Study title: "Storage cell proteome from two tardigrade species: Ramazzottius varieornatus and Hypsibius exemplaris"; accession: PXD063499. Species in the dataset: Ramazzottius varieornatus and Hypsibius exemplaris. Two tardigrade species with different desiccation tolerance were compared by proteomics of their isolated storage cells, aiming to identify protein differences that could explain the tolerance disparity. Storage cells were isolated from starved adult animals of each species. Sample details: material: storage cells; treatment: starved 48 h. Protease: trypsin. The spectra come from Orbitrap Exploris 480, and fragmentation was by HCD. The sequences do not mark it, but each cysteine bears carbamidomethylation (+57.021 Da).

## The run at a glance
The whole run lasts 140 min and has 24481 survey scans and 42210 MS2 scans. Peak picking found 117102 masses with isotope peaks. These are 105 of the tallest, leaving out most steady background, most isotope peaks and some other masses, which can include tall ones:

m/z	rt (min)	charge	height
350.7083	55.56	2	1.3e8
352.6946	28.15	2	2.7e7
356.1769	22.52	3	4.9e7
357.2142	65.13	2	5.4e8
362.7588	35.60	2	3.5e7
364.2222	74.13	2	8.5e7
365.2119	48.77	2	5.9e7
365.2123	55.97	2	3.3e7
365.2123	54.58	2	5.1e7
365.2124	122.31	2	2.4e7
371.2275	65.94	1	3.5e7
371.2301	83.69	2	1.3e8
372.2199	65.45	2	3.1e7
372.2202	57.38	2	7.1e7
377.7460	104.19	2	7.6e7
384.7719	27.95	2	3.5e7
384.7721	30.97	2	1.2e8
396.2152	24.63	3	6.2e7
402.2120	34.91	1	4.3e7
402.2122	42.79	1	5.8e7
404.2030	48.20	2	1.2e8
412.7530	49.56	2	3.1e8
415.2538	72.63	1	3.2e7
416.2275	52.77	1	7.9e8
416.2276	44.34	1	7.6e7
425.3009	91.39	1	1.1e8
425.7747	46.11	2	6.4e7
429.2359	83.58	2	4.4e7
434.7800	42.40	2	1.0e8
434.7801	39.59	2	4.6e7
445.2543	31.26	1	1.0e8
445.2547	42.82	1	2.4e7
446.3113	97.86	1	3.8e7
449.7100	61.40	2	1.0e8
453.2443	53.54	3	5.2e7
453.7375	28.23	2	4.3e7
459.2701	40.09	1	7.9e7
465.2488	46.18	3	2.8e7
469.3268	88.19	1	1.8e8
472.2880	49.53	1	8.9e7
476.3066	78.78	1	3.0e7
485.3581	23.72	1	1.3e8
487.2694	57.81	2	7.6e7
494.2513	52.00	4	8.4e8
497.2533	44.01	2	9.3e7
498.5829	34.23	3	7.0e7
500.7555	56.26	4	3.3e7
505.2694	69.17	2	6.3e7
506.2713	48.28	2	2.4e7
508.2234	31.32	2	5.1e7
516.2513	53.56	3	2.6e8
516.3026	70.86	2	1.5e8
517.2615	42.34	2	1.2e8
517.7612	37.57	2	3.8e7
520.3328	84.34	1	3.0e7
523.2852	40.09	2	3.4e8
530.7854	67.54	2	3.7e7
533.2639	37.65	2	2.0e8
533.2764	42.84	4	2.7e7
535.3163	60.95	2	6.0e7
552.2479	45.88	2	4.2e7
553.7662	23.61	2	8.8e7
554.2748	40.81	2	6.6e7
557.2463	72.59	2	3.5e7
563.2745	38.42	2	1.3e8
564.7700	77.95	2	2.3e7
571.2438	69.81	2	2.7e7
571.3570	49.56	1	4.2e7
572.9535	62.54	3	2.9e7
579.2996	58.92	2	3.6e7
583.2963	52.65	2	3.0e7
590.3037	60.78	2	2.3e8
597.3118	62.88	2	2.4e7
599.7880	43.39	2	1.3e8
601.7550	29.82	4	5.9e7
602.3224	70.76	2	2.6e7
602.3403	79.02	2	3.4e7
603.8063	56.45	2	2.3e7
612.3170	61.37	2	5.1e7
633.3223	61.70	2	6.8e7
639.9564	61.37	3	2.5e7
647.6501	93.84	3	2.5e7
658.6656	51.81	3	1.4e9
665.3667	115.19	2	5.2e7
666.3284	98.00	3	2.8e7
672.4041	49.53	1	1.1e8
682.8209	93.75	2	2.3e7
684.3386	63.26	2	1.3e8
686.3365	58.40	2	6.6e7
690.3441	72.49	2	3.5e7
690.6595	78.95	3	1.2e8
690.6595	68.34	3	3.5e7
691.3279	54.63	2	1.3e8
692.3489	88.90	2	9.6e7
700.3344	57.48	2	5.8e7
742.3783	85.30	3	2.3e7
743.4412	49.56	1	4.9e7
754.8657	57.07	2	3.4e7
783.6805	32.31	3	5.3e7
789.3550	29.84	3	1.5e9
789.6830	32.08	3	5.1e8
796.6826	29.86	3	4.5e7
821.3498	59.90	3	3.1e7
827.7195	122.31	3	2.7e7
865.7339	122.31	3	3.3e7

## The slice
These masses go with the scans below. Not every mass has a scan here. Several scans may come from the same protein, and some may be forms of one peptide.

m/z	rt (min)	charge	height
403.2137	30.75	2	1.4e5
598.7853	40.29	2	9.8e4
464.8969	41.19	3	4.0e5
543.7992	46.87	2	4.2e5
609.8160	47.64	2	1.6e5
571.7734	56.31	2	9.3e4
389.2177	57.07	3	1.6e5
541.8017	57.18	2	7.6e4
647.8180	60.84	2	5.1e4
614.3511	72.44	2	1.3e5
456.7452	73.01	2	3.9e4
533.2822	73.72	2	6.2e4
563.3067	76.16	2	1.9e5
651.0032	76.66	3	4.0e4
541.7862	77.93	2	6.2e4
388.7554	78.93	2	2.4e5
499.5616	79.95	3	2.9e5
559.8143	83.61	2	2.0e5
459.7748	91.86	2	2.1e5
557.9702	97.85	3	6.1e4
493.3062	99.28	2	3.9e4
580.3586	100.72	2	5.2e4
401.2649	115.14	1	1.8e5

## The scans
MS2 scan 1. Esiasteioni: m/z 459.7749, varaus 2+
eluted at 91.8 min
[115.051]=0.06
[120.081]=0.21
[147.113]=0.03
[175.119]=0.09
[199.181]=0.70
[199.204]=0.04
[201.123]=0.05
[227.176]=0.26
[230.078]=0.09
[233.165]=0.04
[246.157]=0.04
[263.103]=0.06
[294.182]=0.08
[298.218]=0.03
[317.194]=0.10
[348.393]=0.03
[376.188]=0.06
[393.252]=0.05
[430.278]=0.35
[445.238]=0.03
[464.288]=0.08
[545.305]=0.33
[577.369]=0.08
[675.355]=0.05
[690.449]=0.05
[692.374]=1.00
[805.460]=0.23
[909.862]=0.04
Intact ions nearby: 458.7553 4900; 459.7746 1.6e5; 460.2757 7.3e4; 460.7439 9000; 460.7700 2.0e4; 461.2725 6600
Fragment matches: 175.119 y(1) +R, 246.157 y(2) +A, 317.194 y(3) +A, 430.278 y(4) +L, 545.305 y(5) +D, 692.374 y(6) +F, 805.460 y(7) +L, 227.176 b(2) +LL, 199.181 a(2), 263.103 FD internal, 376.188 LFD internal, 120.081 imm(F)
Candidates, best first:
1) LLFDLAAR (99%)

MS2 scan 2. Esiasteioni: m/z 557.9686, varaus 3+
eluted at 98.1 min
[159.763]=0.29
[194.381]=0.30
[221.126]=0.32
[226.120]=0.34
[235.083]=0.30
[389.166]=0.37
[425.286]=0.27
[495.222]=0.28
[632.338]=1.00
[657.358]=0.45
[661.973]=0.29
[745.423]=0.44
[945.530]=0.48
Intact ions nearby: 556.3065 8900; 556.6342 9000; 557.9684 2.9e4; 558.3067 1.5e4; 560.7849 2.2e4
Fragment matches: 632.338 y(5), 745.423 y(6) +L, 945.530 y(8) +SL, 389.166 b(4), 226.120 PQ internal
Candidates, best first:
1) SAETIPQSLLDLQTR (90%)

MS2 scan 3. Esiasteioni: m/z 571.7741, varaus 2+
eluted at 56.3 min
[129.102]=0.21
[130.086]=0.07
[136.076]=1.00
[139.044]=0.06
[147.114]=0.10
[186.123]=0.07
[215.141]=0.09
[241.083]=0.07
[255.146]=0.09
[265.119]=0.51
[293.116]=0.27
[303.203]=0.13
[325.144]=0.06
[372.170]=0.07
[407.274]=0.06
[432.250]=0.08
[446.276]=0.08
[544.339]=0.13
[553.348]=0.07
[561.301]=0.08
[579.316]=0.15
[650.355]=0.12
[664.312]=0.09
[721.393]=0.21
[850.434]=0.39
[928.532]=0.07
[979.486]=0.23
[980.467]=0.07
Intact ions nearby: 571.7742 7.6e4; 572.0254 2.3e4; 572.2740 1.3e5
Fragment matches: 147.114 y(1) +K, 303.203 y(3) +GV, 432.250 y(4) +E, 579.316 y(5) +F, 650.355 y(6) +A, 721.393 y(7) +A, 850.434 y(8) +E, 979.486 y(9) +E, 293.116 b(2) +YE, 129.102 y(1)-H2O, 130.086 y(1)-NH3, 561.301 y(5)-H2O, 265.119 a(2), 136.076 imm(Y)
Candidates, best first:
1) YEEAAFEGVK (99%)

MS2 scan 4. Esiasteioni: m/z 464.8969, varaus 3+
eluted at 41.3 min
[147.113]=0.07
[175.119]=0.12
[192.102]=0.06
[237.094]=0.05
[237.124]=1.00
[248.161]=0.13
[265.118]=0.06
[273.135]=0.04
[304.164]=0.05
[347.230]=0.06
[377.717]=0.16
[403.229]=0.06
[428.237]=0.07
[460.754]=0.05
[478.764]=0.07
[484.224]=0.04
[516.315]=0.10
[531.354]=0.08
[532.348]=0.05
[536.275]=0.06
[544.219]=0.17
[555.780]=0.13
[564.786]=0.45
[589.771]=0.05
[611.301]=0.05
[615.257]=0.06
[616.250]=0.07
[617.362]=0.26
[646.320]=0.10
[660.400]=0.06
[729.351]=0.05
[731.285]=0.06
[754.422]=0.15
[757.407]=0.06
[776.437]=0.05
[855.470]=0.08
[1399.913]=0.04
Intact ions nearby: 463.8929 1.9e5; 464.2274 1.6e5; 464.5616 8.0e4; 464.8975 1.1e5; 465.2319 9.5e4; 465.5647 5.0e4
Fragment matches: 175.119 y(1) +R, 304.164 y(2) +E, 403.229 y(3) +V, 516.315 y(4) +L, 617.362 y(5) +T, 754.422 y(6) +H, 377.717 y(6)^2, 855.470 y(7) +T, 428.237 y(7)^2, 478.764 y(8)^2 +T, 536.275 y(9)^2 +D, 564.786 y(10)^2 +G, 646.320 y(11)^2 +Y, 265.118 b(2) +TY, 555.780 y(10)-H2O^2, 237.124 a(2)
Candidates, best first:
1) TYGDTTHTLVER (99%)

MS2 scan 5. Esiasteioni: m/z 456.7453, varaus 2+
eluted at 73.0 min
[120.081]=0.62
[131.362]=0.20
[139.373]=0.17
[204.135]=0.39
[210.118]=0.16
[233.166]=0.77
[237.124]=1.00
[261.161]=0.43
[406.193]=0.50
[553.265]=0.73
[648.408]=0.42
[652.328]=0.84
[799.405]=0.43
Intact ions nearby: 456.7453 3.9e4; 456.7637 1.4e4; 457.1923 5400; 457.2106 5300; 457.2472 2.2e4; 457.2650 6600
Fragment matches: 204.135 y(2) +GK, 406.193 y(4) +SD, 553.265 y(5) +F, 652.328 y(6) +V, 799.405 y(7) +F, 261.161 b(2) +IF, 233.166 a(2), 120.081 imm(F)
Candidates, best first:
1) IFVFSDGK (95%)

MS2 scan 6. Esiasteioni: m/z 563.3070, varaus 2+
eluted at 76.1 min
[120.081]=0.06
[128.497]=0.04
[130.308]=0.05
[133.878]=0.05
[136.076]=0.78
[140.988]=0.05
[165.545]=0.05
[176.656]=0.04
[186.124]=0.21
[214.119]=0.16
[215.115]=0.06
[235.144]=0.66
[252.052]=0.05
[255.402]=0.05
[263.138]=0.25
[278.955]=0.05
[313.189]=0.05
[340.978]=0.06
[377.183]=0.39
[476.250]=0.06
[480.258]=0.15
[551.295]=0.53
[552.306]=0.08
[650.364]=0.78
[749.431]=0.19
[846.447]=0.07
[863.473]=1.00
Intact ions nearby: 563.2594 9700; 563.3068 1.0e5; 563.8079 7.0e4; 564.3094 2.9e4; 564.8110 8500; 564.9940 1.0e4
Fragment matches: 480.258 y(4), 551.295 y(5) +A, 650.364 y(6) +V, 749.431 y(7) +V, 863.473 y(8) +N, 263.138 b(2) +YV, 377.183 b(3) +N, 476.250 b(4) +V, 215.115 y(2)-NH3, 846.447 y(8)-NH3, 235.144 a(2), 186.124 VN-CO internal, 214.119 VN internal, 313.189 VNV internal, 120.081 imm(F), 136.076 imm(Y)
Candidates, best first:
1) YVNVVATFGR (99%)

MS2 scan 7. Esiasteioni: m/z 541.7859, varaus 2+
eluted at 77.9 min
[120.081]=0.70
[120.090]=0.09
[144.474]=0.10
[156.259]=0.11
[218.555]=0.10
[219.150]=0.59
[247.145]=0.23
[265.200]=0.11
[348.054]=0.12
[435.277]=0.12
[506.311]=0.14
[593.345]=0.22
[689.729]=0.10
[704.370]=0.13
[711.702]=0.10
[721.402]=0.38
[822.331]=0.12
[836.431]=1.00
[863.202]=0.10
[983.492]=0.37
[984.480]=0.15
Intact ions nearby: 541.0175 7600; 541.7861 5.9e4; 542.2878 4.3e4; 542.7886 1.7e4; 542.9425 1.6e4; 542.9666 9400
Fragment matches: 435.277 y(3) +IFR, 506.311 y(4) +A, 593.345 y(5) +S, 721.402 y(6) +Q, 836.431 y(7) +D, 983.492 y(8) +F, 247.145 b(2) +VF, 704.370 y(6)-NH3, 219.150 a(2), 120.081 imm(F)
Candidates, best first:
1) VFDQSAIFR (99%)

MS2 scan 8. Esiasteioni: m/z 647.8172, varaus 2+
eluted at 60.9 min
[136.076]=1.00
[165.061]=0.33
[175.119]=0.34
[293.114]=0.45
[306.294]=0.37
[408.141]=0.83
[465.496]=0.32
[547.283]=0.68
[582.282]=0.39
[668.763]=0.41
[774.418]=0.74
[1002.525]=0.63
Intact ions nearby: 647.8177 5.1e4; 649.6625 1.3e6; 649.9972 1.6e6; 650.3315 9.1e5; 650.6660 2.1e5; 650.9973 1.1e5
Fragment matches: 175.119 y(1) +R, 547.283 y(5), 774.418 y(7) +QV, 1002.525 y(9) +DI, 293.114 b(2) +YE, 408.141 b(3) +D, 136.076 imm(Y)
Candidates, best first:
1) YEDIQVEVSGR (95%)

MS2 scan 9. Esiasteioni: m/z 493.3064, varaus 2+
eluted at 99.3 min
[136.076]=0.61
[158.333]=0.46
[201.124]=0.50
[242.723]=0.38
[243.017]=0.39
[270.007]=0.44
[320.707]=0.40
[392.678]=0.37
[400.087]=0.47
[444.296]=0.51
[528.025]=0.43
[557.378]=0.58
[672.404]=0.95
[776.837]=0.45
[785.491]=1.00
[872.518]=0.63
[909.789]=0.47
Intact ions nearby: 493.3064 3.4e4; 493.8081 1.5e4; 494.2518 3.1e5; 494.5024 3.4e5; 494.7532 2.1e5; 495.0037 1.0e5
Fragment matches: 444.296 y(4), 557.378 y(5) +I, 672.404 y(6) +D, 785.491 y(7) +L, 872.518 y(8) +S, 201.124 b(2) +LS
Candidates, best first:
1) LSLDIIGVR (75%)
2) LSLDILGVR (20%)
These differ only by I and L, which have the same mass.

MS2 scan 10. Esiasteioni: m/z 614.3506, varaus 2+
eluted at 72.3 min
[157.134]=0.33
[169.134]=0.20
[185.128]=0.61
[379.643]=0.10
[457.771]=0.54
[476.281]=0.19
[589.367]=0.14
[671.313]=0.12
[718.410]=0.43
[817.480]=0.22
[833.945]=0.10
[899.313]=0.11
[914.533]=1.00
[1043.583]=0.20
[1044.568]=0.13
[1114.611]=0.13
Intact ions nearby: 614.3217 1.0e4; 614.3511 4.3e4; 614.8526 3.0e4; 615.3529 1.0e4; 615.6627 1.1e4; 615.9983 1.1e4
Fragment matches: 476.281 y(4), 589.367 y(5) +L, 718.410 y(6) +E, 817.480 y(7) +V, 914.533 y(8) +P, 457.771 y(8)^2, 1043.583 y(9) +E, 1114.611 y(10) +A, 185.128 b(2) +IA, 157.134 a(2)
Candidates, best first:
1) IAEPVELSTIR (99%)

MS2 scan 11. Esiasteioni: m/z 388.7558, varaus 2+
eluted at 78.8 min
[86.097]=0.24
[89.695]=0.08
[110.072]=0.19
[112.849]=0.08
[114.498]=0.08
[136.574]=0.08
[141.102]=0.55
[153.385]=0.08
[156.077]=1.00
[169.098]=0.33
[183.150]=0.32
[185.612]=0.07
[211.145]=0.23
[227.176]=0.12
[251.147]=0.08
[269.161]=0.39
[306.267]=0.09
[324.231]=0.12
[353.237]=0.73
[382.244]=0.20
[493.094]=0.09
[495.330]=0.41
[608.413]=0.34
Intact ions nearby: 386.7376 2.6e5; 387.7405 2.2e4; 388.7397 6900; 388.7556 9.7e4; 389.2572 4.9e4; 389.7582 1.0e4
Fragment matches: 156.077 y(1) +H, 269.161 y(2) +L, 382.244 y(3) +L, 495.330 y(4) +L, 608.413 y(5) +L, 353.237 y(6)^2 +P, 169.098 b(2) +AP, 141.102 a(2), 183.150 PL-CO internal, 211.145 PL internal, 227.176 LL internal, 86.097 imm(L/I), 110.072 imm(H)
Candidates, best first:
1) APLLLLH (99%)

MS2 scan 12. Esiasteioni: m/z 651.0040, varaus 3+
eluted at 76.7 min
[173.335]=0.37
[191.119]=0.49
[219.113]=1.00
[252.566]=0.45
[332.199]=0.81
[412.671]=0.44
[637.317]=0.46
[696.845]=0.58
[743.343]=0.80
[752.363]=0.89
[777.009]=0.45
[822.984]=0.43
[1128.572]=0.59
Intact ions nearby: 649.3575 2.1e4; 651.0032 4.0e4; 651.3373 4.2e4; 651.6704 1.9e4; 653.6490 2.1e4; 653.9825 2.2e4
Fragment matches: 1128.572 y(10), 696.845 y(12)^2 +TY, 219.113 b(2) +FA, 332.199 b(3) +I, 637.317 y(11)-H2O^2, 752.363 y(13)-NH3^2, 191.119 a(2)
Candidates, best first:
1) FAIVQTYGDTTHTLVER (90%)

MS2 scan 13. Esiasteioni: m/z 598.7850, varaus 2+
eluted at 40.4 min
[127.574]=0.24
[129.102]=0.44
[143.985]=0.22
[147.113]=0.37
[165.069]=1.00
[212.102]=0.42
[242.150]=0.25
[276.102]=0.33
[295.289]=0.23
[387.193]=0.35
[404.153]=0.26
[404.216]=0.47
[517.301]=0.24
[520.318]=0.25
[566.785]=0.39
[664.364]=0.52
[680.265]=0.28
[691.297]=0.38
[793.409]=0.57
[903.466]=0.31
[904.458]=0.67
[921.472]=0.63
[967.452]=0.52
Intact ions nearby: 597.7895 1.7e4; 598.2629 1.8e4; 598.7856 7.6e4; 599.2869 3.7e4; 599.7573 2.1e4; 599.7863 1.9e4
Fragment matches: 147.113 y(1) +K, 404.216 y(3) +QE, 517.301 y(4) +I, 664.364 y(5) +F, 793.409 y(6) +E, 921.472 y(7) +Q, 276.102 b(2) +M[Oxidation]Q, 404.153 b(3) +Q, 680.265 b(5) +EF, 129.102 y(1)-H2O, 387.193 y(3)-NH3, 903.466 y(7)-H2O, 904.458 y(7)-NH3, 212.102 b(2)-CH4SO, 566.785 parent-CH4SO^2, 242.150 IQ internal
Candidates, best first:
1) M[Oxidation]QQEFIQEK (99%)

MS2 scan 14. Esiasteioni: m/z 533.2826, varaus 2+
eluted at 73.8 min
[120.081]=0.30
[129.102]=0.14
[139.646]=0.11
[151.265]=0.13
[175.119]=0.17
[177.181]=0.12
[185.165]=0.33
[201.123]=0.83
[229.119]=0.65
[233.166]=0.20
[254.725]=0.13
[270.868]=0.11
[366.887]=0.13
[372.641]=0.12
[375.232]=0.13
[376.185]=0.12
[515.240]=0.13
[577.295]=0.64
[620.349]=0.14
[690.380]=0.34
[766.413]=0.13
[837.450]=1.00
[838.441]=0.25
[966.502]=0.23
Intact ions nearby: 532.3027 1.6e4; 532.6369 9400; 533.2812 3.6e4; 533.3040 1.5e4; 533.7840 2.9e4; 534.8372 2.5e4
Fragment matches: 175.119 y(1) +R, 375.232 y(3) +SL, 577.295 y(5) +SD, 690.380 y(6) +I, 837.450 y(7) +F, 966.502 y(8) +E, 229.119 b(2) +VE, 376.185 b(3) +F, 201.123 a(2), 120.081 imm(F)
Candidates, best first:
1) VEFISDSLR (99%)

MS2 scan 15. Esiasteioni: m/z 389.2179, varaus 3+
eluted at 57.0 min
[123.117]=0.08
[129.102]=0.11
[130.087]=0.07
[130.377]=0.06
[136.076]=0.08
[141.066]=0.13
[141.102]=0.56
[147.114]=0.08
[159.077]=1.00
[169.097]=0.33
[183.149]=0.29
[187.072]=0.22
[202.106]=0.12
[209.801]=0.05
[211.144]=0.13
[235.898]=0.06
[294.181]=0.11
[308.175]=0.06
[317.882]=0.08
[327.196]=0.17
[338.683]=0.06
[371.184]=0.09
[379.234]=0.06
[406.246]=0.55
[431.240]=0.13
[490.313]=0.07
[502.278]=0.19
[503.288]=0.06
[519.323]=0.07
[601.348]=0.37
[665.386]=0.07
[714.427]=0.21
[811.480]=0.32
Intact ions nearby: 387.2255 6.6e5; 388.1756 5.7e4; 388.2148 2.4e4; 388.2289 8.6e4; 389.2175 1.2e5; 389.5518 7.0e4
Fragment matches: 147.114 y(1) +K, 294.181 y(2) +F, 431.240 y(3) +H, 502.278 y(4) +A, 601.348 y(5) +V, 714.427 y(6) +I, 811.480 y(7) +P, 406.246 y(7)^2, 327.196 y(9)^3 +PA, 187.072 b(2) +DA, 129.102 y(1)-H2O, 130.087 y(1)-NH3, 159.077 a(2), 141.102 AP-CO internal, 169.097 AP internal, 183.149 PI-CO internal, 211.144 PI internal, 308.175 VAH internal, 379.234 PAPI internal
Candidates, best first:
1) DAPAPIVAHFK (99%)

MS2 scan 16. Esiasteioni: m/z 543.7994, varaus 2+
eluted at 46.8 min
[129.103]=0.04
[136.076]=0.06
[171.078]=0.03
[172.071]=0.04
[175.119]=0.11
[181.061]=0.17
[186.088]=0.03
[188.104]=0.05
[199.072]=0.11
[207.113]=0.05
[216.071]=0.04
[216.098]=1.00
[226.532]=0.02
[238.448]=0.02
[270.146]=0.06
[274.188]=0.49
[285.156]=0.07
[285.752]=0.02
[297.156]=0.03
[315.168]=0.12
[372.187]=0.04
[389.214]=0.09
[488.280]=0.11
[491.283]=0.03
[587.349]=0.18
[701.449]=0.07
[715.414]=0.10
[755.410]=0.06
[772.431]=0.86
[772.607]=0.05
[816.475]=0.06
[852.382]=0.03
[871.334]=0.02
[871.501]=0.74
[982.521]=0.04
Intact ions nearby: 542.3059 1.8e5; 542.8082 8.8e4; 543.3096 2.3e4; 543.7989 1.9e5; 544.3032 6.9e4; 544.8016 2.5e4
Fragment matches: 175.119 y(1) +R, 274.188 y(2) +V, 389.214 y(3) +D, 488.280 y(4) +V, 587.349 y(5) +V, 715.414 y(6) +Q, 772.431 y(7) +G, 871.501 y(8) +V, 216.098 b(2) +SQ, 315.168 b(3) +V, 372.187 b(4) +G, 755.410 y(7)-NH3, 982.521 y(9)-NH3, 491.283 y(9)-H2O^2, 199.072 b(2)-NH3, 297.156 b(3)-H2O, 188.104 a(2), 186.088 GQ internal, 285.156 QVG internal
Candidates, best first:
1) SQVGQVVDVR (99%)

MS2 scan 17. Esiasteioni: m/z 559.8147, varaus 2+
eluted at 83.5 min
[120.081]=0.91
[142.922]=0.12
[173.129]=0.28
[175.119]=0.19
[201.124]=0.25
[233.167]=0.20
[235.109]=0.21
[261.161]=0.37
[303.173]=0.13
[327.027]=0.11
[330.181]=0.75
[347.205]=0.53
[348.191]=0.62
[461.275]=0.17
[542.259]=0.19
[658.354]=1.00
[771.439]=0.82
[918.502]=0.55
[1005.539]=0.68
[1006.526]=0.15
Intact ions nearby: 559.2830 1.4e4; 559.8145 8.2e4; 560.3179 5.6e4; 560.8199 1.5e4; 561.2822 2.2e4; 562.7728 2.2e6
Fragment matches: 175.119 y(1) +R, 347.205 y(3) +AT, 658.354 y(6) +VPD, 771.439 y(7) +L, 918.502 y(8) +F, 1005.539 y(9) +S, 201.124 b(2) +IS, 348.191 b(3) +F, 461.275 b(4) +L, 542.259 y(5)-NH3, 330.181 b(3)-H2O, 173.129 a(2), 233.167 FL-CO internal, 235.109 SF internal, 261.161 FL internal, 120.081 imm(F)
Candidates, best first:
1) ISFLVPDATR (99%)

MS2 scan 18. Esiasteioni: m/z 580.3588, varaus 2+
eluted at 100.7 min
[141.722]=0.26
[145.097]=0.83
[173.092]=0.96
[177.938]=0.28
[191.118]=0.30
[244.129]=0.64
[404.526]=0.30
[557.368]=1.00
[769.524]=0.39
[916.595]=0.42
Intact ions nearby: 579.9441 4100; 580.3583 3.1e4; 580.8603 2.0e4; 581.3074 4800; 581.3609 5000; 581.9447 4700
Fragment matches: 557.368 y(5), 769.524 y(7) +LV, 916.595 y(8) +F, 173.092 b(2) +TA, 244.129 b(3) +A, 145.097 a(2)
Candidates, best first:
1) TAAFLVPILSK (90%)

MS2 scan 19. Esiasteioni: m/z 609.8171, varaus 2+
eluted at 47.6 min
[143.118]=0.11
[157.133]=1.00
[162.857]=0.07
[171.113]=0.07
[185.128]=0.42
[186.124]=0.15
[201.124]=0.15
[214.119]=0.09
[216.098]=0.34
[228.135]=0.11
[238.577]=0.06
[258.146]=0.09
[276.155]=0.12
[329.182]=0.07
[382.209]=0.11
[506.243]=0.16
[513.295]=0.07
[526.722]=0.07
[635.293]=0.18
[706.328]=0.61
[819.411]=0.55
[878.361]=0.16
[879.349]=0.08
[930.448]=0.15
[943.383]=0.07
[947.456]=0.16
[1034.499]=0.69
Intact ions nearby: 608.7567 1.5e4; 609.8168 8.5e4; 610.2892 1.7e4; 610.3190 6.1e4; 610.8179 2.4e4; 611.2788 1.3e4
Fragment matches: 276.155 y(2) +EK, 506.243 y(4) +TE, 635.293 y(5) +E, 706.328 y(6) +A, 819.411 y(7) +L, 947.456 y(8) +Q, 1034.499 y(9) +S, 185.128 b(2) +AL, 513.295 b(5) +SQL, 258.146 y(2)-H2O, 930.448 y(8)-NH3, 382.209 b(4)-H2O, 157.133 a(2), 201.124 LS internal, 216.098 SQ internal, 329.182 LSQ internal
Candidates, best first:
1) ALSQLAETEEK (99%)

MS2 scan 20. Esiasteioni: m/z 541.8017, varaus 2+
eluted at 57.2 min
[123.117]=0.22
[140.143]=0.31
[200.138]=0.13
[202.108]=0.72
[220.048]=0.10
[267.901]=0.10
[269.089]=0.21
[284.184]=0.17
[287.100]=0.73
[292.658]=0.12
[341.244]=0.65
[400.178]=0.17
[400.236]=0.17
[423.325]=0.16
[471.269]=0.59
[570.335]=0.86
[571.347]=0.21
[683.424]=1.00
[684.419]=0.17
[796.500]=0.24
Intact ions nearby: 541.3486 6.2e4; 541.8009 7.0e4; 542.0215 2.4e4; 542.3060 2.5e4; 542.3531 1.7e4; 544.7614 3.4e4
Fragment matches: 400.236 y(3) +PQR, 471.269 y(4) +A, 570.335 y(5) +V, 683.424 y(6) +L, 796.500 y(7) +I, 287.100 b(3) +DGN, 400.178 b(4) +I, 269.089 b(3)-H2O
Candidates, best first:
1) DGNILVAPQR (99%)

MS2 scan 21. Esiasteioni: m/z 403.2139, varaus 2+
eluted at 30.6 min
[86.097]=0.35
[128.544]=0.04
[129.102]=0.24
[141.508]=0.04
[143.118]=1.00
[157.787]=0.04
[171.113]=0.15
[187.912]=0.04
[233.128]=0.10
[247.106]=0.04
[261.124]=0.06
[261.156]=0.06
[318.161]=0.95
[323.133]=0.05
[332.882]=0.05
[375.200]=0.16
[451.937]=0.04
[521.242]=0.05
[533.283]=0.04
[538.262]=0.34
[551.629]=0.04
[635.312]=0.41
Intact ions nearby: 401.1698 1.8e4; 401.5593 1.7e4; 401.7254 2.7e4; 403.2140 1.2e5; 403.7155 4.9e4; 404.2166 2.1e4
Fragment matches: 261.156 y(2) +NK, 375.200 y(3) +N, 538.262 y(4) +Y, 635.312 y(5) +P, 318.161 y(5)^2, 171.113 b(2) +GL, 129.102 y(1)-H2O, 261.124 y(4)-NH3^2, 143.118 a(2), 86.097 imm(L/I)
Candidates, best first:
1) GLPYNNK (80%)

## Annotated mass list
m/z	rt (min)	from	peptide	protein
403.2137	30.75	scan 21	GLPYNNK (uncertain)	NADPH-dependent FMN reductase-like domain-containing protein (A0A9X6NL72), if the peptide is right
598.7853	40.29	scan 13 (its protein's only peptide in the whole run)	M[Oxidation]QQEFIQEK	BSD domain-containing protein (A0A1D1VBK8) (rests on one peptide)
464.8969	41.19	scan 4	TYGDTTHTLVER	4-hydroxyphenylpyruvate dioxygenase (A0A1D1VAW0)
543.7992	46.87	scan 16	SQVGQVVDVR	Ricin B lectin domain-containing protein (A0A1W0XBF2)
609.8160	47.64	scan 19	ALSQLAETEEK	Sorting nexin-2 (A0A1W0WZC1)
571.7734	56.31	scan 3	YEEAAFEGVK	Aminopeptidase W07G4.4 (A0A1W0XFR4)
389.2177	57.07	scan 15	DAPAPIVAHFK	RNA helicase (A0A1W0WBN9)
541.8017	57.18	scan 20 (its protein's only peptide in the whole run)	DGNILVAPQR	Thyroglobulin type-1 domain-containing protein (A0A1W0XEZ4) (rests on one peptide)
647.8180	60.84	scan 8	YEDIQVEVSGR	RNA helicase (A0A1W0WBN9)
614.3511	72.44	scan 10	IAEPVELSTIR	Aminopeptidase W07G4.4 (A0A1W0XFR4)
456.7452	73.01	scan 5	IFVFSDGK	Uncharacterized protein (A0A1W0XBC3)
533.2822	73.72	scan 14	VEFISDSLR	Aminopeptidase W07G4.4 (A0A1W0XFR4)
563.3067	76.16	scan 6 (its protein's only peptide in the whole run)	YVNVVATFGR	40S ribosomal protein S30 (A0A1W0WSC3) (rests on one peptide)
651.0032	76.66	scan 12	FAIVQTYGDTTHTLVER	4-hydroxyphenylpyruvate dioxygenase (A0A1D1VAW0)
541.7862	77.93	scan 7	VFDQSAIFR	Uncharacterized protein (A0A1W0XBC3)
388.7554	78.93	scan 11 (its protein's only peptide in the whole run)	APLLLLH	Protein deglycase DJ-1 (A0A1W0X7Y1) (rests on one peptide)
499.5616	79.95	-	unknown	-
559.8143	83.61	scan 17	ISFLVPDATR	Aminopeptidase W07G4.4 (A0A1W0XFR4)
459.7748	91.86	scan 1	LLFDLAAR	Aminopeptidase W07G4.4 (A0A1W0XFR4)
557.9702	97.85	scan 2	SAETIPQSLLDLQTR	NADPH-dependent FMN reductase-like domain-containing protein (A0A9X6NL72)
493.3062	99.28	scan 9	LSLDIIGVR (I or L uncertain)	Ig-like domain-containing protein (A0A1D1V7D9)
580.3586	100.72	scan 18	TAAFLVPILSK	RNA helicase (A0A1W0WBN9)
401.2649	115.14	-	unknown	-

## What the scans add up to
- Scans 1, 3, 10, 14 and 17: 5 peptides of Aminopeptidase W07G4.4 (BV898_00331, A0A1W0XFR4). These scans cover residues 60-68, 145-154, 215-224 and 473-491 of its 688 residues.
- Scans 4 and 12: 2 peptides of 4-hydroxyphenylpyruvate dioxygenase (RvY_09880-1, A0A1D1VAW0, Ramazzottius varieornatus). These scans cover residues 133-149 of its 382 residues.
- Scans 5 and 7: 2 peptides of Uncharacterized protein (BV898_01398, A0A1W0XBC3). These scans cover residues 107-115 and 153-160 of its 312 residues.
- Scans 8, 15 and 18: 3 peptides of RNA helicase (BV898_13155, A0A1W0WBN9). These scans cover residues 408-429 and 477-487 of its 923 residues.